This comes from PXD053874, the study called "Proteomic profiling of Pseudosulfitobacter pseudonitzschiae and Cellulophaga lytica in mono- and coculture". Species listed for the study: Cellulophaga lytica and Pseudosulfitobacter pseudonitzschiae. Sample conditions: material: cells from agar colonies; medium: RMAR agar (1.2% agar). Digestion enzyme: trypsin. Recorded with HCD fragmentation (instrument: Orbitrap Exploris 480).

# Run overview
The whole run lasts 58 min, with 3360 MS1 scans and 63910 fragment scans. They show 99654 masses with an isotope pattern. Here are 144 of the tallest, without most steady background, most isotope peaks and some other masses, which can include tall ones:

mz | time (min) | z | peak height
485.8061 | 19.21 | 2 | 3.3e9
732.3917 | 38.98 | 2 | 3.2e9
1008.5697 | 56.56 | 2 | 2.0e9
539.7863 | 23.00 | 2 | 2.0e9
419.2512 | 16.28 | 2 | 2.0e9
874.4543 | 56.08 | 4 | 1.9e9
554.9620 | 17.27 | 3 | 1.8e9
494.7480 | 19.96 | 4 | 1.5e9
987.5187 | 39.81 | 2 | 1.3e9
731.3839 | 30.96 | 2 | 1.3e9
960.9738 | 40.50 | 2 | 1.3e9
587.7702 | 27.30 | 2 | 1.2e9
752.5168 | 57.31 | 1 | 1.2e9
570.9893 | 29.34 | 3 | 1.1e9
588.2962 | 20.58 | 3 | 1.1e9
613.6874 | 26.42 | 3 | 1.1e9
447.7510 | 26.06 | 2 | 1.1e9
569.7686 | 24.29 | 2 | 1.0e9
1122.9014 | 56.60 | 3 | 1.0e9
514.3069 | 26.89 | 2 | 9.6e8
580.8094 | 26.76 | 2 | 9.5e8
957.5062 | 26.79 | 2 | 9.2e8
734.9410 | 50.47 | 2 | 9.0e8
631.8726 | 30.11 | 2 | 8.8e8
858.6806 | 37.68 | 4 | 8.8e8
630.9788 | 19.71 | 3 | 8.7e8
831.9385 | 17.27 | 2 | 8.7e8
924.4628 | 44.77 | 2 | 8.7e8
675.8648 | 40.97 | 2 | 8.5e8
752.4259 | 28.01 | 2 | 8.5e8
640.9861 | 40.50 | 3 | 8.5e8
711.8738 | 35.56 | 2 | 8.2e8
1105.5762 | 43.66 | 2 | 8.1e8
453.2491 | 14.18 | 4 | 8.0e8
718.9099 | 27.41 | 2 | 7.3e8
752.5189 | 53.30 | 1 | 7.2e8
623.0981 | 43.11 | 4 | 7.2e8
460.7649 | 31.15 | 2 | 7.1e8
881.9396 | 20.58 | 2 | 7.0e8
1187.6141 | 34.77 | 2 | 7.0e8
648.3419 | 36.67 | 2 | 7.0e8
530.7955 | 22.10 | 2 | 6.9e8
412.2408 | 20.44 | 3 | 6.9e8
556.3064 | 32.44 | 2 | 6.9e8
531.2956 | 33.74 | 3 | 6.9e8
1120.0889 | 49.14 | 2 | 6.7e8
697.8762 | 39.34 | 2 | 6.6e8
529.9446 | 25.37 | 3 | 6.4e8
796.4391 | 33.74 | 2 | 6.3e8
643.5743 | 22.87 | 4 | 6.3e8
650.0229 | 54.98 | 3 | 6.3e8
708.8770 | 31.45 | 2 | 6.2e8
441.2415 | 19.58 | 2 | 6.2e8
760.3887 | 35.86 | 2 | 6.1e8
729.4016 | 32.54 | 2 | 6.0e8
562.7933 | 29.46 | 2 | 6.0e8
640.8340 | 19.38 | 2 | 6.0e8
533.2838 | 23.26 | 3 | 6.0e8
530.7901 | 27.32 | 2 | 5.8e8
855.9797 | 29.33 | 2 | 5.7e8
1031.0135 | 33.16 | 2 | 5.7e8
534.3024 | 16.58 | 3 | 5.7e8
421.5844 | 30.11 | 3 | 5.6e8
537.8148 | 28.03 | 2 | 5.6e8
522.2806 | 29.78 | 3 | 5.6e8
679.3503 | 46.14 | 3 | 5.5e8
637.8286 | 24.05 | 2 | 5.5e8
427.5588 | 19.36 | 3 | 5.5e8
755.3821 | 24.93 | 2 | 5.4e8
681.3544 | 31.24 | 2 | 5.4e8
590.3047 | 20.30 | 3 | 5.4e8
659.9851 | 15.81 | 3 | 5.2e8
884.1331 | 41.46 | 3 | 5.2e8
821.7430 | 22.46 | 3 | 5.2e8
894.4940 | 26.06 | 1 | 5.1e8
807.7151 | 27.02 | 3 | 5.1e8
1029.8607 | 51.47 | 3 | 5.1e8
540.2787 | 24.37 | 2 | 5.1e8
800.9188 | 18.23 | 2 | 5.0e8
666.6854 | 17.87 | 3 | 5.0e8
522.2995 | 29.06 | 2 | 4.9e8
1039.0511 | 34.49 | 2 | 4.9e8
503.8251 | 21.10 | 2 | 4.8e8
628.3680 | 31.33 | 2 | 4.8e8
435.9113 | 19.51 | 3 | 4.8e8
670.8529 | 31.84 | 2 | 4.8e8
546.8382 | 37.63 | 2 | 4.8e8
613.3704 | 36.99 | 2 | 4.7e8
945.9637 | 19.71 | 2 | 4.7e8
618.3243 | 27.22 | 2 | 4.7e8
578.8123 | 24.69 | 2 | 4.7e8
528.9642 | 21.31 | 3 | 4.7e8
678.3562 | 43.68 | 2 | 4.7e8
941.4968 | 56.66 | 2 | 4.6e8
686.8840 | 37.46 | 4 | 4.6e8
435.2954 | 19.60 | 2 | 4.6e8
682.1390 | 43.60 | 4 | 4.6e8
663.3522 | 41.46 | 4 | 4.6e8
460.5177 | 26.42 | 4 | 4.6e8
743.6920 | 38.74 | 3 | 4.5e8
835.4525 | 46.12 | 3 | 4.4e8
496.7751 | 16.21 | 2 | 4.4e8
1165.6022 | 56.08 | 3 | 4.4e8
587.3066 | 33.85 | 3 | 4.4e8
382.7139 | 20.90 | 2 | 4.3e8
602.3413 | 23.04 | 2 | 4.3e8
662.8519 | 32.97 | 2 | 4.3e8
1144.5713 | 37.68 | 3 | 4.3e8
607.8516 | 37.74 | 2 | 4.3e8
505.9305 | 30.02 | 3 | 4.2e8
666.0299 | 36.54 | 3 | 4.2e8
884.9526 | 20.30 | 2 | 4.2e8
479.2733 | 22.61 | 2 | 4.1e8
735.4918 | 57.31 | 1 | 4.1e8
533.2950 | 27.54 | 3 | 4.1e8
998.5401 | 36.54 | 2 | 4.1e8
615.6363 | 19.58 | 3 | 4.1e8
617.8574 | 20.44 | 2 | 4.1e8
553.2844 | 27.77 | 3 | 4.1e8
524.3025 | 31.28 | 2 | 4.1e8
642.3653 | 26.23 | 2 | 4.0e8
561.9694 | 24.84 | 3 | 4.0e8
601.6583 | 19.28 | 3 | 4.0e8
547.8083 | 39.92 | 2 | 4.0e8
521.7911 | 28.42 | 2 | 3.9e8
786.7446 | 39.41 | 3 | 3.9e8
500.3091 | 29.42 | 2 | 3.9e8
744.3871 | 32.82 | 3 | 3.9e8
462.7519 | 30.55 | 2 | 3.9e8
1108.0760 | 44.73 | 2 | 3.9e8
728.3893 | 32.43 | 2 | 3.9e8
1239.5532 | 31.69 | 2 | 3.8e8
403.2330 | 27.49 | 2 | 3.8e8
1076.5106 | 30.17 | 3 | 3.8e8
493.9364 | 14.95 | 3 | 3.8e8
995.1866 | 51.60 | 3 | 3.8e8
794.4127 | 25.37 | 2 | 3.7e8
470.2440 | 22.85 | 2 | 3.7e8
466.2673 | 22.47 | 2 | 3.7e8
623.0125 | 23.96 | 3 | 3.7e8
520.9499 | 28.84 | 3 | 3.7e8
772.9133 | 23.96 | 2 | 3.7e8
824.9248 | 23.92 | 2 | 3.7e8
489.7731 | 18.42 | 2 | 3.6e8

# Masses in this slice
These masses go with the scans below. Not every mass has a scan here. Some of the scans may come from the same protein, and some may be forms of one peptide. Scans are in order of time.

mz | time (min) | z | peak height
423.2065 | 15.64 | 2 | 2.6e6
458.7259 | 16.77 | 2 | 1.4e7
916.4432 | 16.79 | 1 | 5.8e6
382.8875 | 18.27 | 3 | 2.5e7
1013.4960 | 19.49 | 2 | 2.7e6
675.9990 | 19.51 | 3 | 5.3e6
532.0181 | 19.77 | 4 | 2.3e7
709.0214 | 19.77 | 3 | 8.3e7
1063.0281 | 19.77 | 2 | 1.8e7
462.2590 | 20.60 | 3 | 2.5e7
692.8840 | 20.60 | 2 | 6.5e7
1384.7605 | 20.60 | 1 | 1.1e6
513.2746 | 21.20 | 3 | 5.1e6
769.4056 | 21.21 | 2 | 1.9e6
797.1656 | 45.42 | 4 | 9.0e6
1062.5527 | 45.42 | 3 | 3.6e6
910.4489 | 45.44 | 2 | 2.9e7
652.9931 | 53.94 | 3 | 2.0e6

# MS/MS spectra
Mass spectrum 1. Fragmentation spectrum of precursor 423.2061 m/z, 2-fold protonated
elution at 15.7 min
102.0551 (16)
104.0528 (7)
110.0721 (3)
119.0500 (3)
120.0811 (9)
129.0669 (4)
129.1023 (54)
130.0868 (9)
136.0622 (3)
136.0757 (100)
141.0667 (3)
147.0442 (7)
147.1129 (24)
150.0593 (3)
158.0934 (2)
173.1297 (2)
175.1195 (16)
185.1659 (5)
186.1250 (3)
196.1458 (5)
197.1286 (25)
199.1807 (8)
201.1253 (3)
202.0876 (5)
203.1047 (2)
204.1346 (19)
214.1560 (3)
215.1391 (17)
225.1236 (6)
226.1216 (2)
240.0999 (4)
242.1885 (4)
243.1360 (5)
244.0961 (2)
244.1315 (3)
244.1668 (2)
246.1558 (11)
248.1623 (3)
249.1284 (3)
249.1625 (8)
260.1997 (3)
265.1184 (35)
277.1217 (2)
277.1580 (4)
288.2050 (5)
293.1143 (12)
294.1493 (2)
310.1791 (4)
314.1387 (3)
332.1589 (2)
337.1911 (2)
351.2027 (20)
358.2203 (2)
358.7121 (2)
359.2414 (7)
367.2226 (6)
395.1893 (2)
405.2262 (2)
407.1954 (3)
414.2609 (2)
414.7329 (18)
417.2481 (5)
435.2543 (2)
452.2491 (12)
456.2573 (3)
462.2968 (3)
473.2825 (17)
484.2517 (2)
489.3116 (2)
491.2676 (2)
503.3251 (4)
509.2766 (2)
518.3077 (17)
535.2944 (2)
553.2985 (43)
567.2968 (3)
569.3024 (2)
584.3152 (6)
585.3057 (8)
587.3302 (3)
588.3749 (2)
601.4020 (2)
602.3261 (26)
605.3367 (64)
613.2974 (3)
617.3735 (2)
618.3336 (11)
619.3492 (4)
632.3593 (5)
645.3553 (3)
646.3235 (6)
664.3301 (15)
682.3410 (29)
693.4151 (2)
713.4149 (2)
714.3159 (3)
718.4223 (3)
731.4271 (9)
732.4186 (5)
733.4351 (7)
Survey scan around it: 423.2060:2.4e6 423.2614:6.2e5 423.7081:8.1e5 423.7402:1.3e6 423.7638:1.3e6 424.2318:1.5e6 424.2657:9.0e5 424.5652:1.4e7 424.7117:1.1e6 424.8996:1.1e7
Peak annotations:
102.0551,imm. E
120.0811,imm. F
129.1023,y1-H2O
130.0868,y1-NH3
136.0757,imm. Y
147.1129,y1
186.1250,y2-H2O
204.1346,y2
265.1184,a2
293.1143,b2
351.2027,y3
407.1954,internal TTFG
452.2491,y4
553.2985,y5
664.3301,y6-H2O
682.3410,y6
Proposed sequence: YETTFGK (confident)

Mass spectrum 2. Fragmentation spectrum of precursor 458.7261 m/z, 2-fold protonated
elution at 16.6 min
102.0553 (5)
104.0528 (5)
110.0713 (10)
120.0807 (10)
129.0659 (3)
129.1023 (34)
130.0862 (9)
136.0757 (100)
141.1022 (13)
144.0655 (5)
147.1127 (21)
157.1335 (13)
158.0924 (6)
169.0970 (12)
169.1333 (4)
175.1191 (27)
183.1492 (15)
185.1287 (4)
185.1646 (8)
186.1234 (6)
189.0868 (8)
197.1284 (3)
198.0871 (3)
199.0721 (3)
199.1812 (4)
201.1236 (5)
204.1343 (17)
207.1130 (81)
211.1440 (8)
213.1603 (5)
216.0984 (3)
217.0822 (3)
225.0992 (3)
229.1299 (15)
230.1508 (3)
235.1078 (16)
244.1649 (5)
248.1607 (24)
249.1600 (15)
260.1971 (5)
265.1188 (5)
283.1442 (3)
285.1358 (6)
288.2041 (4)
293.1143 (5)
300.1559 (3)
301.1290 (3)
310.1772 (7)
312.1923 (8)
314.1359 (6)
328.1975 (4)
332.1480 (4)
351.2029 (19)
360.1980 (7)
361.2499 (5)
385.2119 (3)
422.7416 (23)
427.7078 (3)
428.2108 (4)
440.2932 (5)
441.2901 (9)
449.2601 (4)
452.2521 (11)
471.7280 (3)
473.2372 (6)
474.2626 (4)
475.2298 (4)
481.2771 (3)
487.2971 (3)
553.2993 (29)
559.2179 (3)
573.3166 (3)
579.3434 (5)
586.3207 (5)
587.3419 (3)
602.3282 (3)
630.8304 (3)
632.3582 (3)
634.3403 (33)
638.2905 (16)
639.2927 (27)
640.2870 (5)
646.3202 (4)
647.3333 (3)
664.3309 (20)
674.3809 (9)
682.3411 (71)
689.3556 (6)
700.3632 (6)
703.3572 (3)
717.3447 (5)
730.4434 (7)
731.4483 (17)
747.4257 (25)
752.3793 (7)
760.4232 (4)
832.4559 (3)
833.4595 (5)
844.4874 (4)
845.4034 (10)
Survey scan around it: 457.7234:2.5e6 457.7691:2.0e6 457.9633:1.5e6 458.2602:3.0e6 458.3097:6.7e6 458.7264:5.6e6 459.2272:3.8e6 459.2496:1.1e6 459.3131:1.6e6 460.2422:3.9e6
Against scan 1, the neutral mass is about 71.04 Da heavier. The peaks in common include scan 1's y1, y2, y3, y4, y5 and y6.
Peak annotations:
102.0553,imm. E
120.0807,imm. F
129.1023,y1-H2O
130.0862,y1-NH3
136.0757,imm. Y
147.1127,y1
186.1234,y2-H2O
204.1343,y2
207.1130,a2
235.1078,b2
314.1359,internal ETT-H2O
332.1480,internal ETT
351.2029,y3
452.2521,y4
553.2993,y5
664.3309,y6-H2O
682.3411,y6
845.4034,y7
Proposed sequence: AYETTFGK (confident)

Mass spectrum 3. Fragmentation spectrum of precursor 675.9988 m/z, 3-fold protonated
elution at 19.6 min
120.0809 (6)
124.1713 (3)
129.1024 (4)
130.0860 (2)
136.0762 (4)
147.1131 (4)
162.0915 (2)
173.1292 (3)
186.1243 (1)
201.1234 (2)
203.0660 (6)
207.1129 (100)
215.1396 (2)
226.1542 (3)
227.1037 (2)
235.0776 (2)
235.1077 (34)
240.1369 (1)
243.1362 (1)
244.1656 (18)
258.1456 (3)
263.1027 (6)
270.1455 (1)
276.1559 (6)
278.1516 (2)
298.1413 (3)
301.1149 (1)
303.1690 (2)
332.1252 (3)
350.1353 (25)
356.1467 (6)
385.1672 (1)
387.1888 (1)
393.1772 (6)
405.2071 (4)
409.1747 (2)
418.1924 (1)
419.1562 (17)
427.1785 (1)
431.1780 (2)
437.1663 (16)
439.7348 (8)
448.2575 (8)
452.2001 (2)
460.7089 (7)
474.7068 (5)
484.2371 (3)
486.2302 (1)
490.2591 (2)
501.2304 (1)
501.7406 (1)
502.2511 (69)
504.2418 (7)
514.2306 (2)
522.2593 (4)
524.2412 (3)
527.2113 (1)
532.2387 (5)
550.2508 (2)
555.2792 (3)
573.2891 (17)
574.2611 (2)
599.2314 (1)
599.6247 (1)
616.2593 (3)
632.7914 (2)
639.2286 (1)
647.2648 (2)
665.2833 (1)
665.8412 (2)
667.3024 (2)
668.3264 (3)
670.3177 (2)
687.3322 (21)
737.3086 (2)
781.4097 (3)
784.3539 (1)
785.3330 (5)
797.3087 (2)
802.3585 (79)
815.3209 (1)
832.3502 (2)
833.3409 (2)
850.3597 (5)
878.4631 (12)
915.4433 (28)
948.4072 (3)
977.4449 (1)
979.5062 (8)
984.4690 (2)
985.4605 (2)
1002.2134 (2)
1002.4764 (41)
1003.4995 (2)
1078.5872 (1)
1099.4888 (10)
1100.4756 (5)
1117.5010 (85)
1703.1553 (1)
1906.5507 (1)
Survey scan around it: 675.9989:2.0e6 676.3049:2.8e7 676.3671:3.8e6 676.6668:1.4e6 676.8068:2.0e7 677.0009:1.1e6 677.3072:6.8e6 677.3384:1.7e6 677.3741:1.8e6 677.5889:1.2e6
Peak annotations:
129.1024,y1-H2O
130.0860,y1-NH3
136.0762,imm. Y
147.1131,y1
393.1772,b8++
439.7348,y8++
448.2575,y4-H2O
474.7068,b9++
490.2591,y9++
524.2412,b10++
668.3264,y6
670.3177,p-NH3+++
781.4097,y7
878.4631,y8
948.4072,b9
979.5062,y9
1078.5872,y10
Proposed sequence: NPHHGGQGYVTPIDSVGYK (probable)

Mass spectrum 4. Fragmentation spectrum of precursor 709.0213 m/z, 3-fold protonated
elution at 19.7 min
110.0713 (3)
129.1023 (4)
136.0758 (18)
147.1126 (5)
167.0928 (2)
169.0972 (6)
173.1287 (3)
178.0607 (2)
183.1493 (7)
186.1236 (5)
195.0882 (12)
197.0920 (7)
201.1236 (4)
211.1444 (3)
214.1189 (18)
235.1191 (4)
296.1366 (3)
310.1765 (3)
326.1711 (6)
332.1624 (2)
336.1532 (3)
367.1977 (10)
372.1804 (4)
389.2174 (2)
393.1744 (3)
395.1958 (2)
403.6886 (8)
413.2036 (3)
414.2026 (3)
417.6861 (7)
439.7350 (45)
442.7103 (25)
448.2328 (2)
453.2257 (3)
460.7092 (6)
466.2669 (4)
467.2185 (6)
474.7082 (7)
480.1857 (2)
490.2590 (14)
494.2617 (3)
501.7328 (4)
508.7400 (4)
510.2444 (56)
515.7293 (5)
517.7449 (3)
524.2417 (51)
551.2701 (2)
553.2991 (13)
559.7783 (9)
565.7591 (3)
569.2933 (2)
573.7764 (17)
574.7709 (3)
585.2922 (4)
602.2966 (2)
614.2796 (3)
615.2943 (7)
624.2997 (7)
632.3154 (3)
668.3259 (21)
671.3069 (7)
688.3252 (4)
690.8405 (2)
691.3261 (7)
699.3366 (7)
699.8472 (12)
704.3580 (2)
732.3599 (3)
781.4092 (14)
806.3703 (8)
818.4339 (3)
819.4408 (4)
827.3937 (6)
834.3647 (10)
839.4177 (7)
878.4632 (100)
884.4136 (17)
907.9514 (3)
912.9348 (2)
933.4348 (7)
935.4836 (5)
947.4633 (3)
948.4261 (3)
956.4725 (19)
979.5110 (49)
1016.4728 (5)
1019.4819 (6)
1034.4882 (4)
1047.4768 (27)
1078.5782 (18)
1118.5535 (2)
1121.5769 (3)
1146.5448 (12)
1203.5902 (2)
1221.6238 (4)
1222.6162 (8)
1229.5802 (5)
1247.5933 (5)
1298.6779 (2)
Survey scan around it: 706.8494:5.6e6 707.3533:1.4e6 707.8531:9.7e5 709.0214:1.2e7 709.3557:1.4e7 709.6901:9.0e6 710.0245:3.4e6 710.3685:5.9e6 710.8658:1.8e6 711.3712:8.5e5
Against scan 3, this peptide measures about 99.07 Da heavier. Recurring here: that scan's y1, y6, y7, y8, y8++, y9, y9++ and y10. Shifted by that mass, divided by the ion's charge: that scan's b8++ to 442.7103 (b9++ here), b9 to 1047.4768 (b10 here), b9++ to 524.2417 (b10++ here), b10++ to 573.7764 (b11++ here).
Peak annotations:
110.0713,imm. H
129.1023,y1-H2O
136.0758,imm. Y
147.1126,y1
167.0928,internal HG-CO
173.1287,internal VT-CO
183.1493,internal PI-CO
186.1236,a2
195.0882,internal HG
197.0920,b2-NH3
201.1236,internal VT
211.1444,internal PI
214.1189,b2
235.1191,internal PH
310.1765,y2
326.1711,internal PID
367.1977,y3
372.1804,internal PHH
413.2036,internal PIDS
414.2026,b8++
439.7350,y8++
442.7103,b9++
448.2328,b4
466.2669,y4
490.2590,y9++
515.7293,b10-NH3++
524.2417,b10++
553.2991,y5
569.2933,internal PIDSVG
573.7764,b11++
585.2922,b5
614.2796,internal PHHGGQ
615.2943,b12-H2O++
624.2997,b12++
668.3259,y6
699.3366,b7
781.4092,y7
827.3937,b8
839.4177,y16++
878.4632,y8
884.4136,b9
907.9514,y17++
947.4633,y18-H2O++
956.4725,y18++
979.5110,y9
1019.4819,a10
1047.4768,b10
1078.5782,y10
1118.5535,a11
1146.5448,b11
1229.5802,b12-H2O
1247.5933,b12
Proposed sequence: VNPHHGGQGYVTPIDSVGYK (confident)

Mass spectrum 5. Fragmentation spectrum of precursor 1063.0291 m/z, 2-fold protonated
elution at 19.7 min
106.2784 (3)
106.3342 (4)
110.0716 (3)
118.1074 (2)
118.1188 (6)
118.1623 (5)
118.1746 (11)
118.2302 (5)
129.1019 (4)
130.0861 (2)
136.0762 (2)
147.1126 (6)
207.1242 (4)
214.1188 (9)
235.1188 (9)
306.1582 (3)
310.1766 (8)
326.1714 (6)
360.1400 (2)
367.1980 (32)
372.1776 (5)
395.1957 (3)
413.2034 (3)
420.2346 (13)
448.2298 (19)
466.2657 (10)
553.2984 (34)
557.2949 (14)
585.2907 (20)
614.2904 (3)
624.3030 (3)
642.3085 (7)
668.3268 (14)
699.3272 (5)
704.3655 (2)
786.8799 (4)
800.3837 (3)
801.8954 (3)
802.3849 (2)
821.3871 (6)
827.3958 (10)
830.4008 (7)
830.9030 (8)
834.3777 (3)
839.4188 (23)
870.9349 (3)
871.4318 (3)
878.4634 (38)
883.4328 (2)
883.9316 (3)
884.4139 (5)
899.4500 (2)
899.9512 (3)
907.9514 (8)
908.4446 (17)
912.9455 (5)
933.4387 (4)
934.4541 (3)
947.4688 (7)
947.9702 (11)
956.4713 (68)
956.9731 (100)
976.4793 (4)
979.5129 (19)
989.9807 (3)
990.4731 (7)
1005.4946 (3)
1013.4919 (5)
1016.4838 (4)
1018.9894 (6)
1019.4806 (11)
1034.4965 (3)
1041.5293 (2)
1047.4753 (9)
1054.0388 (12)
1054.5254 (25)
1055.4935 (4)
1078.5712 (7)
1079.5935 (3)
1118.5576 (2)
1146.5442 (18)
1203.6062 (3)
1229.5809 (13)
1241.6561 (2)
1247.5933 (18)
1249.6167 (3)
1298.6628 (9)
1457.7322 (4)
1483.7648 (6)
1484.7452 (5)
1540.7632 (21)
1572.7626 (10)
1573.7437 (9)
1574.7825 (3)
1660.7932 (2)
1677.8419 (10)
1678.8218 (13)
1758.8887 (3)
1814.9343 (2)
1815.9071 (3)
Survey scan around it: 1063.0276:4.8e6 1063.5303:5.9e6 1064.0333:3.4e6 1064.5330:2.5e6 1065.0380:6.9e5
The same neutral mass as scan 4, at another charge and at about the same time. Recurring here: that scan's y5, y6, y8, y9, y10, y16++, y17++ and y18++.
Peak annotations:
110.0716,imm. H
129.1019,y1-H2O
130.0861,y1-NH3
136.0762,imm. Y
147.1126,y1
207.1242,internal PH-CO
214.1188,b2
235.1188,internal PH
310.1766,y2
326.1714,internal PID
367.1980,y3
372.1776,internal PHH
413.2034,internal PIDS
420.2346,a4
448.2298,b4
466.2657,y4
553.2984,y5
557.2949,a5
585.2907,b5
624.3030,b12++
642.3085,b6
668.3268,y6
699.3272,b7
786.8799,b15++
821.3871,b16-H2O++
827.3958,b8
830.4008,b16++
830.9030,y16-NH3++
839.4188,y16++
870.9349,b17-H2O++
871.4318,b17-NH3++
878.4634,y8
884.4139,b9
899.4500,b18-H2O++
899.9512,b18-H2O++ isotope
907.9514,y17++
908.4446,b18++
947.4688,y18-H2O++
947.9702,y18-NH3++
956.4713,y18++
956.9731,y18++ isotope
979.5129,y9
989.9807,b19++
1013.4919,y19++
1019.4806,a10
1047.4753,b10
1054.0388,p-H2O++
1054.5254,p-NH3++
1078.5712,y10
1118.5576,a11
1146.5442,b11
1229.5809,b12-H2O
1241.6561,y11
1247.5933,b12
1298.6628,y12
1457.7322,b14
1483.7648,y14
1540.7632,y15
1572.7626,b15
1660.7932,y16-NH3
1677.8419,y16
1815.9071,b18
Proposed sequence: VNPHHGGQGYVTPIDSVGYK (confident)

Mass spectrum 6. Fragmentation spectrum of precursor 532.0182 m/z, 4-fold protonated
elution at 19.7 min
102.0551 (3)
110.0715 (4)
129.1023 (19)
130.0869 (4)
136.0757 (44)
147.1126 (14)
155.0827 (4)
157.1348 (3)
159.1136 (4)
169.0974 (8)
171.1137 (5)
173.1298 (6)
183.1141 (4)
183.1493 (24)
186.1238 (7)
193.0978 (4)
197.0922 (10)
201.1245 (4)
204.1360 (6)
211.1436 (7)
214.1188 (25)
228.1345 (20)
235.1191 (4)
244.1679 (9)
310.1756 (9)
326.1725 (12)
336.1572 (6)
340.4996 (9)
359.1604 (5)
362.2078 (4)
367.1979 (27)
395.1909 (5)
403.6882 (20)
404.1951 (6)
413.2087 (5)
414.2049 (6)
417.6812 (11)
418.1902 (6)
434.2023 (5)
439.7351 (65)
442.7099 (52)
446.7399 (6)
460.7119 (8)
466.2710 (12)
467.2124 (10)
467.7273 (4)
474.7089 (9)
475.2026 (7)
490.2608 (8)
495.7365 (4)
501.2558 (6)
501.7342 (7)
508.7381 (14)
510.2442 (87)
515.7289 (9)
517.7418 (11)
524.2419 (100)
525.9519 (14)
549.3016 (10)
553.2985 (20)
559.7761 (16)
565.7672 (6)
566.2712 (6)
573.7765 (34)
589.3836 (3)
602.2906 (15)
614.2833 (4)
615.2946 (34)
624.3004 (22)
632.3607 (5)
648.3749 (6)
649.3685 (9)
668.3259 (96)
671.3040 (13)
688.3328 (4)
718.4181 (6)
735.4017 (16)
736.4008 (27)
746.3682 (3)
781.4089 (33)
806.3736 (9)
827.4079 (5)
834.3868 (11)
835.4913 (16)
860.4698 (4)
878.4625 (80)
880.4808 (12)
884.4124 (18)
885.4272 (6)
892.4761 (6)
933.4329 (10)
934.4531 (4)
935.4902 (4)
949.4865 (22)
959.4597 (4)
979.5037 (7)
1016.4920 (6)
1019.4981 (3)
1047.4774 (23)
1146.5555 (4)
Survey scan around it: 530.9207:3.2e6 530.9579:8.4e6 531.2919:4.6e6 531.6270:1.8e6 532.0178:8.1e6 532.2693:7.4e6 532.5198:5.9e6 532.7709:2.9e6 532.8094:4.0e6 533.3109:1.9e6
The same neutral mass as scan 5, in a different charge state and at about the same time. Shared peaks include scan 5's y1, y2, y3, y4, y5, y6, y8 and y9.
Peak annotations:
110.0715,imm. H
129.1023,y1-H2O
130.0869,y1-NH3
136.0757,imm. Y
147.1126,y1
173.1298,internal VT-CO
183.1141,internal VT-H2O
183.1493,internal PI-CO
186.1238,a2
197.0922,b2-NH3
201.1245,internal VT
211.1436,internal PI
214.1188,b2
235.1191,internal PH
310.1756,y2
326.1725,internal PID
367.1979,y3
439.7351,y8++
442.7099,b9++
466.2710,y4
490.2608,y9++
515.7289,b10-NH3++
524.2419,b10++
553.2985,y5
573.7765,b11++
614.2833,internal PHHGGQ
615.2946,b12-H2O++
624.3004,b12++
668.3259,y6
781.4089,y7
878.4625,y8
884.4124,b9
979.5037,y9
1047.4774,b10
1146.5555,b11
Proposed sequence: VNPHHGGQGYVTPIDSVGYK (confident)

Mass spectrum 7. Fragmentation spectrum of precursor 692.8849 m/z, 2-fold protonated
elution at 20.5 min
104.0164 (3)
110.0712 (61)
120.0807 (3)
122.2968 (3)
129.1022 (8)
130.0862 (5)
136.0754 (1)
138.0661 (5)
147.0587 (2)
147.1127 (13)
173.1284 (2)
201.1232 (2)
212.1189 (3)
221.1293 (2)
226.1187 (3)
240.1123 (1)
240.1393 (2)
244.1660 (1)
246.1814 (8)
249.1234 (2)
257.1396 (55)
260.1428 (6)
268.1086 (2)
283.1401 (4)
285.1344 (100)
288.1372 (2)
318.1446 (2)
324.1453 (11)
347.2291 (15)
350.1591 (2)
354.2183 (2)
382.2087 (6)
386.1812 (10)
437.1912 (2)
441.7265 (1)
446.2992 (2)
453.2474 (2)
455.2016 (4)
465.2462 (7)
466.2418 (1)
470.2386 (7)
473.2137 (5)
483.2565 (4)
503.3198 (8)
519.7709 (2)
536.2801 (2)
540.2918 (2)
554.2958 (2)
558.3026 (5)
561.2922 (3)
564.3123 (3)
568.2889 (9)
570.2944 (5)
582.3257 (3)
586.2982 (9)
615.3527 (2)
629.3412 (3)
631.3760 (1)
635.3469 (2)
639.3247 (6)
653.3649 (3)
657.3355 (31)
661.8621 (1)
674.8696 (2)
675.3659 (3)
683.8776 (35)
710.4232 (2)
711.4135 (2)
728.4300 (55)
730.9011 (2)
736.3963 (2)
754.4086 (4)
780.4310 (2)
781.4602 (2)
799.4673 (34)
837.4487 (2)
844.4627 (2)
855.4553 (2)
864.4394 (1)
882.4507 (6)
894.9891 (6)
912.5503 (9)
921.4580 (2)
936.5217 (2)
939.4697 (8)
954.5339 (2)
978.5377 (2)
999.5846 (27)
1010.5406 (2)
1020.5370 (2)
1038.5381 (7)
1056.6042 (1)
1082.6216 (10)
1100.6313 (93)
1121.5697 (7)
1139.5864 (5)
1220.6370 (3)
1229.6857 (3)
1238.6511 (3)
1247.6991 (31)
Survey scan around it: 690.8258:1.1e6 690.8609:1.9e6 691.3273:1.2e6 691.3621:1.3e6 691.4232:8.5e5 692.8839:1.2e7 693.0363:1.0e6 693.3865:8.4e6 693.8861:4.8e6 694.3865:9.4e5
Peak annotations:
110.0712,imm. H
120.0807,imm. F
129.1022,y1-H2O
130.0862,y1-NH3
147.1127,y1
173.1284,internal SI-CO
201.1232,internal SI
221.1293,internal FT-CO
226.1187,internal PQ
246.1814,y2
249.1234,internal FT
257.1396,a2
283.1401,internal PQG
285.1344,b2
347.2291,y3
382.2087,internal PQGV
386.1812,b3
441.7265,b8++
446.2992,y4
455.2016,b4-H2O
470.2386,b9++
473.2137,b4
483.2565,internal PQGVT
503.3198,y5
519.7709,b10++
558.3026,a5
561.2922,b11-H2O++
568.2889,b5-H2O
570.2944,b11++
582.3257,internal PQGVTV
586.2982,b5
615.3527,y12-H2O++
629.3412,a6
631.3760,y6
639.3247,b6-H2O
657.3355,b6
683.8776,p-H2O++
710.4232,y7-H2O
728.4300,y7
781.4602,y8-H2O
799.4673,y8
864.4394,b8-H2O
882.4507,b8
912.5503,y9
921.4580,b9-H2O
939.4697,b9
999.5846,y10
1010.5406,a10
1038.5381,b10
1082.6216,y11-H2O
1100.6313,y11
1121.5697,b11-H2O
1139.5864,b11
1220.6370,b12-H2O
1229.6857,y12-H2O
1238.6511,b12
1247.6991,y12
Proposed sequence: HFTSIAPQGVTVK (confident)

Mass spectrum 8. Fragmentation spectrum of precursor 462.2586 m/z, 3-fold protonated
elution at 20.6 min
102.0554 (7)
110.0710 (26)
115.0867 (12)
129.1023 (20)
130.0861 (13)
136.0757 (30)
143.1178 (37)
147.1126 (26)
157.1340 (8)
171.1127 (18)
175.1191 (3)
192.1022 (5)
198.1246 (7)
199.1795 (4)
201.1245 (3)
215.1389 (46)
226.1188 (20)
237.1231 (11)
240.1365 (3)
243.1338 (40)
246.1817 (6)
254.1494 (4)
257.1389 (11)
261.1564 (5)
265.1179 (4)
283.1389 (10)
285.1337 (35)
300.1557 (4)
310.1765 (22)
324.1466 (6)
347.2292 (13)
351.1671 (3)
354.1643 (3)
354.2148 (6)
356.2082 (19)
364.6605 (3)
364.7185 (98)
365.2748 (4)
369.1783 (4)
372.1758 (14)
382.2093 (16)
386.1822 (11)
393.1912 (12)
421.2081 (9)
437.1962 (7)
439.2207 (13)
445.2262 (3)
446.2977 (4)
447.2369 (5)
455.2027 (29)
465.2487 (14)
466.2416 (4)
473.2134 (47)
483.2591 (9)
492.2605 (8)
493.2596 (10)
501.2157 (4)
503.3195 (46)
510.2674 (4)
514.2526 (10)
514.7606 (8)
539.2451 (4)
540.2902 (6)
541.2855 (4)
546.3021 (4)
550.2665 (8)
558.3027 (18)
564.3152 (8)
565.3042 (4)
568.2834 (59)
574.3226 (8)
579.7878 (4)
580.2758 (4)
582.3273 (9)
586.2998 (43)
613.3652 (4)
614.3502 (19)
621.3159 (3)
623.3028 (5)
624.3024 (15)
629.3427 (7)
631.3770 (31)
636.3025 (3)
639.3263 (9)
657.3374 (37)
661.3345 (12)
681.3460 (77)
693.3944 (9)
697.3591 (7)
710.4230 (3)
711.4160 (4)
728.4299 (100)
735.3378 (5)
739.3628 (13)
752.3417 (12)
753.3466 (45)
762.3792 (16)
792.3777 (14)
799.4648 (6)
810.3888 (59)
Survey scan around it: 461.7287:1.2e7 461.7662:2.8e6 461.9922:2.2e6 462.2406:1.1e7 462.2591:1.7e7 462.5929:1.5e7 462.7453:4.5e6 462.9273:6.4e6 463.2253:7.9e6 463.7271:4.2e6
The same neutral mass as scan 7, at another charge and at about the same time. Shared peaks include scan 7's y1, y2, y3, y4, y5, y6, y7 and y8.
Peak annotations:
110.0710,imm. H
129.1023,y1-H2O
130.0861,y1-NH3
147.1126,y1
198.1246,internal PQ-CO
201.1245,internal SI
215.1389,y4-NH3++
226.1188,internal PQ
246.1817,y2
257.1389,a2
283.1389,internal PQG
285.1337,b2
347.2292,y3
356.2082,y7-NH3++
364.7185,y7++
382.2093,internal PQGV
386.1822,b3
446.2977,y4
455.2027,b4-H2O
473.2134,b4
483.2591,internal PQGVT
503.3195,y5
558.3027,a5
568.2834,b5-H2O
582.3273,internal PQGVTV
586.2998,b5
613.3652,y6-H2O
614.3502,y6-NH3
629.3427,a6
631.3770,y6
639.3263,b6-H2O
657.3374,b6
710.4230,y7-H2O
728.4299,y7
799.4648,y8
Proposed sequence: HFTSIAPQGVTVK (confident)
Likely interfering peptide: AVEMVSMR/2 at m/z 461.73, with b2 171.1127, y1 175.1191, b3 300.1557, y3 393.1912, y4 492.2605, y5 623.3028, y6 752.3417

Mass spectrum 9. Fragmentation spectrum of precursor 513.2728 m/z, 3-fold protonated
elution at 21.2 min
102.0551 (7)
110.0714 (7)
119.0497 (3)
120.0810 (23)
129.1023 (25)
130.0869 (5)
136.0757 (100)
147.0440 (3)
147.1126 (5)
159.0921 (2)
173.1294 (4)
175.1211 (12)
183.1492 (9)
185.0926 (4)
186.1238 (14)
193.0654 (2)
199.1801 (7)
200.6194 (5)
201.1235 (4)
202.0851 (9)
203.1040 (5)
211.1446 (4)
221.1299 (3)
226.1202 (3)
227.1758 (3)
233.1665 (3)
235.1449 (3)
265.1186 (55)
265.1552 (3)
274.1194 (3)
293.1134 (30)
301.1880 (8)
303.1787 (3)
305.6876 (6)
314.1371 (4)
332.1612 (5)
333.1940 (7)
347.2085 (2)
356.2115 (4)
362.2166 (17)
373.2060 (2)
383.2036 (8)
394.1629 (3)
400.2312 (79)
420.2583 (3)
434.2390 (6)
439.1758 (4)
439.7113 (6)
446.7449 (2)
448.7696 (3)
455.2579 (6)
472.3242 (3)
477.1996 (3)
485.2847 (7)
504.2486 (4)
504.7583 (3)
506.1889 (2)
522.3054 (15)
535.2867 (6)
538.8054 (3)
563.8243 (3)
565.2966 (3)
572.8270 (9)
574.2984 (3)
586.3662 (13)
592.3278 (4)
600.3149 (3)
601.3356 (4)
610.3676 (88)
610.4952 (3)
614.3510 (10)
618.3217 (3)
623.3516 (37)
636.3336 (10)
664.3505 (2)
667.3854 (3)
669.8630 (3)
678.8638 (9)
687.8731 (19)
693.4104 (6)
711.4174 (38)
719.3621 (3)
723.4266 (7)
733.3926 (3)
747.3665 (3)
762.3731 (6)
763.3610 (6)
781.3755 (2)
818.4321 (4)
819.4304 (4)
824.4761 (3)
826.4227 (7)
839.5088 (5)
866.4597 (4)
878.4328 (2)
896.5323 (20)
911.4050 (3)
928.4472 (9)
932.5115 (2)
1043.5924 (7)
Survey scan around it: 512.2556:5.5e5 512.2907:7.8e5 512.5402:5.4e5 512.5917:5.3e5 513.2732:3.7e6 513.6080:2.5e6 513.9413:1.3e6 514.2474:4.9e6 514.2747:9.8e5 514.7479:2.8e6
Against scan 1, the neutral mass is about 692.40 Da heavier. The peaks in common include that scan's b2. Moved by the same mass: that scan's y1 to 839.5088 (y7 here), y2 to 896.5323 (y8 here), y3 to 1043.5924 (y9 here).
Peak annotations:
102.0551,imm. E
120.0810,imm. F
136.0757,imm. Y
175.1211,y1
183.1492,internal PI-CO
185.0926,internal TT-H2O
186.1238,internal GK
200.6194,y3++
203.1040,internal TT
211.1446,internal PI
226.1202,internal PQ
265.1186,a2
293.1134,b2
303.1787,y2
305.6876,y5++
333.1940,internal FGK
347.2085,y6-H2O++
356.2115,y6++
383.2036,y3-NH3
394.1629,b3
400.2312,y3
420.2583,y7++
434.2390,internal TFGK
448.7696,y8++
477.1996,b4-H2O
504.2486,b9-H2O++
522.3054,y9++
563.8243,y10-H2O++
572.8270,y10++
610.3676,y5
614.3510,y11-H2O++
618.3217,b11++
623.3516,y11++
678.8638,y12-H2O++
687.8731,y12++
693.4104,y6-H2O
711.4174,y6
839.5088,y7
896.5323,y8
911.4050,b8-NH3
928.4472,b8
1043.5924,y9
Proposed sequence: YETTFGKTPIPQR (confident)

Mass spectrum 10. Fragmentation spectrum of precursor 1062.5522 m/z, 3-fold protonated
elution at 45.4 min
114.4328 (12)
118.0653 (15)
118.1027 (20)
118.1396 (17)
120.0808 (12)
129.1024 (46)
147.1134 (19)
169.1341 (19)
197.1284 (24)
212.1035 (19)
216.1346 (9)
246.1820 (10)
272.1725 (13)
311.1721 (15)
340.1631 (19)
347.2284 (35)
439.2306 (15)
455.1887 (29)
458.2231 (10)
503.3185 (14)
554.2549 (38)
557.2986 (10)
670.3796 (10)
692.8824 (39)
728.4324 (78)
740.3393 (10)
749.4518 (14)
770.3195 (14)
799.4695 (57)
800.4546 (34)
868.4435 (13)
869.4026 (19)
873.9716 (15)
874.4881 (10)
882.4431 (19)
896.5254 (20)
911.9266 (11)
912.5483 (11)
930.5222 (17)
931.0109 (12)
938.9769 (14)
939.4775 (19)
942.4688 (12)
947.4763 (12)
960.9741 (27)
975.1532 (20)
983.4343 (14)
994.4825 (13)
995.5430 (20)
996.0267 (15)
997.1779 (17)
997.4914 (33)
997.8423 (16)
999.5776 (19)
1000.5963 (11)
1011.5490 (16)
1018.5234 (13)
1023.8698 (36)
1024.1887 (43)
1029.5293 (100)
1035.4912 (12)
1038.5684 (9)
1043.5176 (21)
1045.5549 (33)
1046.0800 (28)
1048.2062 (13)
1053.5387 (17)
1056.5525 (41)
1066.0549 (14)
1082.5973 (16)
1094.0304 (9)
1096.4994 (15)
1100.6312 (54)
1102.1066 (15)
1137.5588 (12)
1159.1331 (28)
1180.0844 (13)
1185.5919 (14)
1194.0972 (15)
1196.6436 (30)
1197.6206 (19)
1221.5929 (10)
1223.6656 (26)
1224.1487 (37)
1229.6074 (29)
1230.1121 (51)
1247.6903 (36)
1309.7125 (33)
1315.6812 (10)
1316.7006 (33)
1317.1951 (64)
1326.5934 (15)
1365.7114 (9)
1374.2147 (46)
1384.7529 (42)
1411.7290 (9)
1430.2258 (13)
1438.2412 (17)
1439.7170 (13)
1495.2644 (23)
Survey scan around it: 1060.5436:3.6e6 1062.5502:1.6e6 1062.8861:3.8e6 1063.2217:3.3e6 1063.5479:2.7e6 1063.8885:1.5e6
Compared with scan 7, the neutral mass is about 1800.88 Da heavier. The peaks in common include scan 7's y3, y5, y7, y8, y9, y10, y11 and y12.
Peak annotations:
120.0808,imm. F
129.1024,y1-H2O
147.1134,y1
169.1341,a2
197.1284,b2
212.1035,internal PN
216.1346,internal SK
246.1820,y2
311.1721,b3
340.1631,internal PNQ
347.2284,y3
439.2306,b4
455.1887,internal PNQD
458.2231,internal ENIT
503.3185,y5
554.2549,b5
692.8824,y13++
728.4324,y7
740.3393,b6
799.4695,y8
800.4546,y15++
873.9716,y16++
912.5483,y9
930.5222,y17++
960.9741,b16-H2O++
983.4343,b8
997.1779,y26+++
999.5776,y10
1029.5293,y27+++
1043.5176,b17++
1045.5549,y19++
1056.5525,p-H2O+++
1094.0304,b18++
1096.4994,b9
1100.6312,y11
1102.1066,y20++
1137.5588,b19++
1159.1331,y21++
1185.5919,b20-NH3++
1194.0972,b20++
1223.6656,y22++
1229.6074,b21++
1230.1121,b21++ isotope
1247.6903,y12
1316.7006,y23++
1317.1951,y23++ isotope
1326.5934,b11
1365.7114,y24-NH3++
1374.2147,y24++
1384.7529,y13
1438.2412,y25++
1495.2644,y26++
Proposed sequence: VPNQDWENITELFSKHFTSIAPQGVTVK (confident)

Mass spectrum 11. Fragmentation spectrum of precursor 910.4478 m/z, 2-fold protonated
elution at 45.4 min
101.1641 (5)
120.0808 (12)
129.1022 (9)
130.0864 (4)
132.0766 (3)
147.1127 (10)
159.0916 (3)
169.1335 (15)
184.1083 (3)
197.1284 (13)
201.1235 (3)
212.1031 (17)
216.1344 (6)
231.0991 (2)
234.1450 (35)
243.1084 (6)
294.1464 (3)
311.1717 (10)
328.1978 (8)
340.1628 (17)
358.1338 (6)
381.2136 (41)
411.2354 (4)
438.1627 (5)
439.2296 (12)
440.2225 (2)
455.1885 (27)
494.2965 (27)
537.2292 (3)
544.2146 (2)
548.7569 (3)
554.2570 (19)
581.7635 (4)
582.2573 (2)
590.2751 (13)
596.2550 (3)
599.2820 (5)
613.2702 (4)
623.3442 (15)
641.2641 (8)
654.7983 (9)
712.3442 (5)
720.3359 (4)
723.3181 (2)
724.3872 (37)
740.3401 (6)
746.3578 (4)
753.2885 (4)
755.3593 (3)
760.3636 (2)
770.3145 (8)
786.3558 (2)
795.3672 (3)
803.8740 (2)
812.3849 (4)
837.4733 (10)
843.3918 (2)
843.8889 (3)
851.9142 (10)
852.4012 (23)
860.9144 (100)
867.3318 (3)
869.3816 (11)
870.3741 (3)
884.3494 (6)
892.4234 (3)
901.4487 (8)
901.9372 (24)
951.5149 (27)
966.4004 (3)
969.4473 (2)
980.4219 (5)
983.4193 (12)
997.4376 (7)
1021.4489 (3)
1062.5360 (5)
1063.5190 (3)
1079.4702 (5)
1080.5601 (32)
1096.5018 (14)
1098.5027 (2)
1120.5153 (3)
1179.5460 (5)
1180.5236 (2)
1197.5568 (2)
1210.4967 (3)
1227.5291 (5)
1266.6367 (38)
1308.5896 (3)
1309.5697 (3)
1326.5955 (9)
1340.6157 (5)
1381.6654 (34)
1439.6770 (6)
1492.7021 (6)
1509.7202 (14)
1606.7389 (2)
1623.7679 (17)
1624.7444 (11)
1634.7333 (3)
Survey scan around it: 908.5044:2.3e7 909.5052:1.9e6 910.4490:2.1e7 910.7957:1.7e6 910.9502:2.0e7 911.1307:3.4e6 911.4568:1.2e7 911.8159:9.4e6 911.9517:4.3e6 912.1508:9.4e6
Against scan 10, the neutral mass is about 1365.75 Da lighter. The two peak together, so the shorter may have broken off the longer in the ion source. Shared peaks include scan 10's b3, b4, b5, b6, b8, b9, b11 and y1. Shifted by that mass, divided by the ion's charge: scan 10's y25++ to 755.3593 (y12++ here), y26++ to 812.3849 (y13++ here).
Peak annotations:
120.0808,imm. F
129.1022,y1-H2O
130.0864,y1-NH3
147.1127,y1
159.0916,imm. W
169.1335,a2
184.1083,internal PN-CO
197.1284,b2
212.1031,internal PN
216.1344,y2-H2O
231.0991,internal TE
234.1450,y2
243.1084,internal NQ
294.1464,b3-NH3
311.1717,b3
340.1628,internal PNQ
358.1338,internal NQD
381.2136,y3
411.2354,a4
439.2296,b4
455.1885,internal PNQD
494.2965,y4
537.2292,b5-NH3
544.2146,internal NQDW
554.2570,b5
623.3442,y5
641.2641,internal PNQDW
712.3442,a6
723.3181,b6-NH3
724.3872,y6
740.3401,b6
746.3578,y12-H2O++
755.3593,y12++
770.3145,internal PNQDWE
803.8740,y13-NH3++
812.3849,y13++
837.4733,y7
851.9142,y14-H2O++
852.4012,y14-NH3++
860.9144,y14++
869.3816,b7
901.4487,p-H2O++
901.9372,p-NH3++
951.5149,y8
966.4004,b8-NH3
983.4193,b8
1062.5360,y9-H2O
1063.5190,y9-NH3
1079.4702,b9-NH3
1080.5601,y9
1096.5018,b9
1179.5460,b10-H2O
1180.5236,b10-NH3
1197.5568,b10
1266.6367,y10
1308.5896,b11-H2O
1309.5697,b11-NH3
1326.5955,b11
1381.6654,y11
1439.6770,b12
1492.7021,y12-NH3
1509.7202,y12
1606.7389,y13-NH3
1623.7679,y13
Proposed sequence: VPNQDWENITELFSK (confident)

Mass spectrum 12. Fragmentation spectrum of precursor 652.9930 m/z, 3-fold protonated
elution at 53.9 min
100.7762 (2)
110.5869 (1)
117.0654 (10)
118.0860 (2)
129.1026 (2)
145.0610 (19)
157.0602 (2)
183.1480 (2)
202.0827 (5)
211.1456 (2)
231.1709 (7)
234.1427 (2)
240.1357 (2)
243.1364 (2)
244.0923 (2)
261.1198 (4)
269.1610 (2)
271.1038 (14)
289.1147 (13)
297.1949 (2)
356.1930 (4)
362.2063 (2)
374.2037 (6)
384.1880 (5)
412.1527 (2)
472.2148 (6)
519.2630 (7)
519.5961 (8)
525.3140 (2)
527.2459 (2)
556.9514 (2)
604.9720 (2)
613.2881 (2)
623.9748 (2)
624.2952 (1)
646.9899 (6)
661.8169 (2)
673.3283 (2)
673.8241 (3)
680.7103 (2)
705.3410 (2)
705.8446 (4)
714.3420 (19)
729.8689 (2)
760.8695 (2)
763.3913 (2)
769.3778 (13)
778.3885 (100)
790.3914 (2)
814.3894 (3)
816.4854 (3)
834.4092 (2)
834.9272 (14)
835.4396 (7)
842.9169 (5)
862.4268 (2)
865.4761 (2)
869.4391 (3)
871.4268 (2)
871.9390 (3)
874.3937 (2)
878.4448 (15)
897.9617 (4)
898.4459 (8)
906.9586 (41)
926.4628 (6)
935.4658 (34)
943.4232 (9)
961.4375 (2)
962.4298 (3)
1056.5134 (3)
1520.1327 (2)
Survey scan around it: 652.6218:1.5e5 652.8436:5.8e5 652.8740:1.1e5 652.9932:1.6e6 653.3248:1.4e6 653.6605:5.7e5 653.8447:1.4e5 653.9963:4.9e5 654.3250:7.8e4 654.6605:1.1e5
Peak annotations:
117.0654,a2
129.1026,y1-H2O
145.0610,b2
183.1480,internal IP-CO
202.0827,b3
211.1456,internal IP
234.1427,y2
243.1364,internal EL
261.1198,a4
271.1038,b4-H2O
289.1147,b4
362.2063,y3
384.1880,b5-H2O
604.9720,y16+++
646.9899,p-H2O+++
673.3283,y11++
673.8241,y11++ isotope
729.8689,y12++
769.3778,y13-H2O++
778.3885,y13++
834.9272,y14++
869.4391,y15-H2O++
878.4448,y15++
897.9617,y16-H2O++
898.4459,y16-NH3++
906.9586,y16++
926.4628,y17-H2O++
935.4658,y17++
Proposed sequence: SGGSIPIVSLFEQELQSK with a calcium ion in place of two protons (+37.947 Da); the site is not settled (probable)

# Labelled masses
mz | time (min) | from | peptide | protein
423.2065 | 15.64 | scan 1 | YETTFGK | Beta-Ala-His dipeptidase (F0RA92)
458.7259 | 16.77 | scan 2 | AYETTFGK | Beta-Ala-His dipeptidase (F0RA92)
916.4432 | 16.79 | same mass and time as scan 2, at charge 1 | AYETTFGK | Beta-Ala-His dipeptidase (F0RA92)
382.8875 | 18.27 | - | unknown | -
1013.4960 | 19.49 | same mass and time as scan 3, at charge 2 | NPHHGGQGYVTPIDSVGYK | Beta-Ala-His dipeptidase (F0RA92)
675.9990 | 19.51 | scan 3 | NPHHGGQGYVTPIDSVGYK | Beta-Ala-His dipeptidase (F0RA92)
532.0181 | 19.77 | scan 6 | VNPHHGGQGYVTPIDSVGYK | Beta-Ala-His dipeptidase (F0RA92)
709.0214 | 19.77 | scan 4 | VNPHHGGQGYVTPIDSVGYK | Beta-Ala-His dipeptidase (F0RA92)
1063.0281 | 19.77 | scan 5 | VNPHHGGQGYVTPIDSVGYK | Beta-Ala-His dipeptidase (F0RA92)
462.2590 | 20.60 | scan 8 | HFTSIAPQGVTVK | Beta-Ala-His dipeptidase (F0RA92)
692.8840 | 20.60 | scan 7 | HFTSIAPQGVTVK | Beta-Ala-His dipeptidase (F0RA92)
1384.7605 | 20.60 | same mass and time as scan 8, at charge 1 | HFTSIAPQGVTVK | Beta-Ala-His dipeptidase (F0RA92)
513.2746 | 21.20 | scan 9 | YETTFGKTPIPQR | Beta-Ala-His dipeptidase (F0RA92)
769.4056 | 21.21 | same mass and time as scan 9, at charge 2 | YETTFGKTPIPQR | Beta-Ala-His dipeptidase (F0RA92)
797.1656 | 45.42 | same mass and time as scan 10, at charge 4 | VPNQDWENITELFSKHFTSIAPQGVTVK | Beta-Ala-His dipeptidase (F0RA92)
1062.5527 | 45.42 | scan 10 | VPNQDWENITELFSKHFTSIAPQGVTVK | Beta-Ala-His dipeptidase (F0RA92)
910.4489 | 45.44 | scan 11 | VPNQDWENITELFSK | Beta-Ala-His dipeptidase (F0RA92)
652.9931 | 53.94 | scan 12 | SGGSIPIVSLFEQELQSK + a calcium ion in place of two protons (+37.947 Da) (site open) | Beta-Ala-His dipeptidase (F0RA92)

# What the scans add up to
- Scans 1, 2, 3, 4, 5, 6, 7, 8, 9, 10, 11 and 12: 9 peptides of Beta-Ala-His dipeptidase (Celly_1612, F0RA92). These scans cover residues 335-382 and 387-418 of its 462 residues.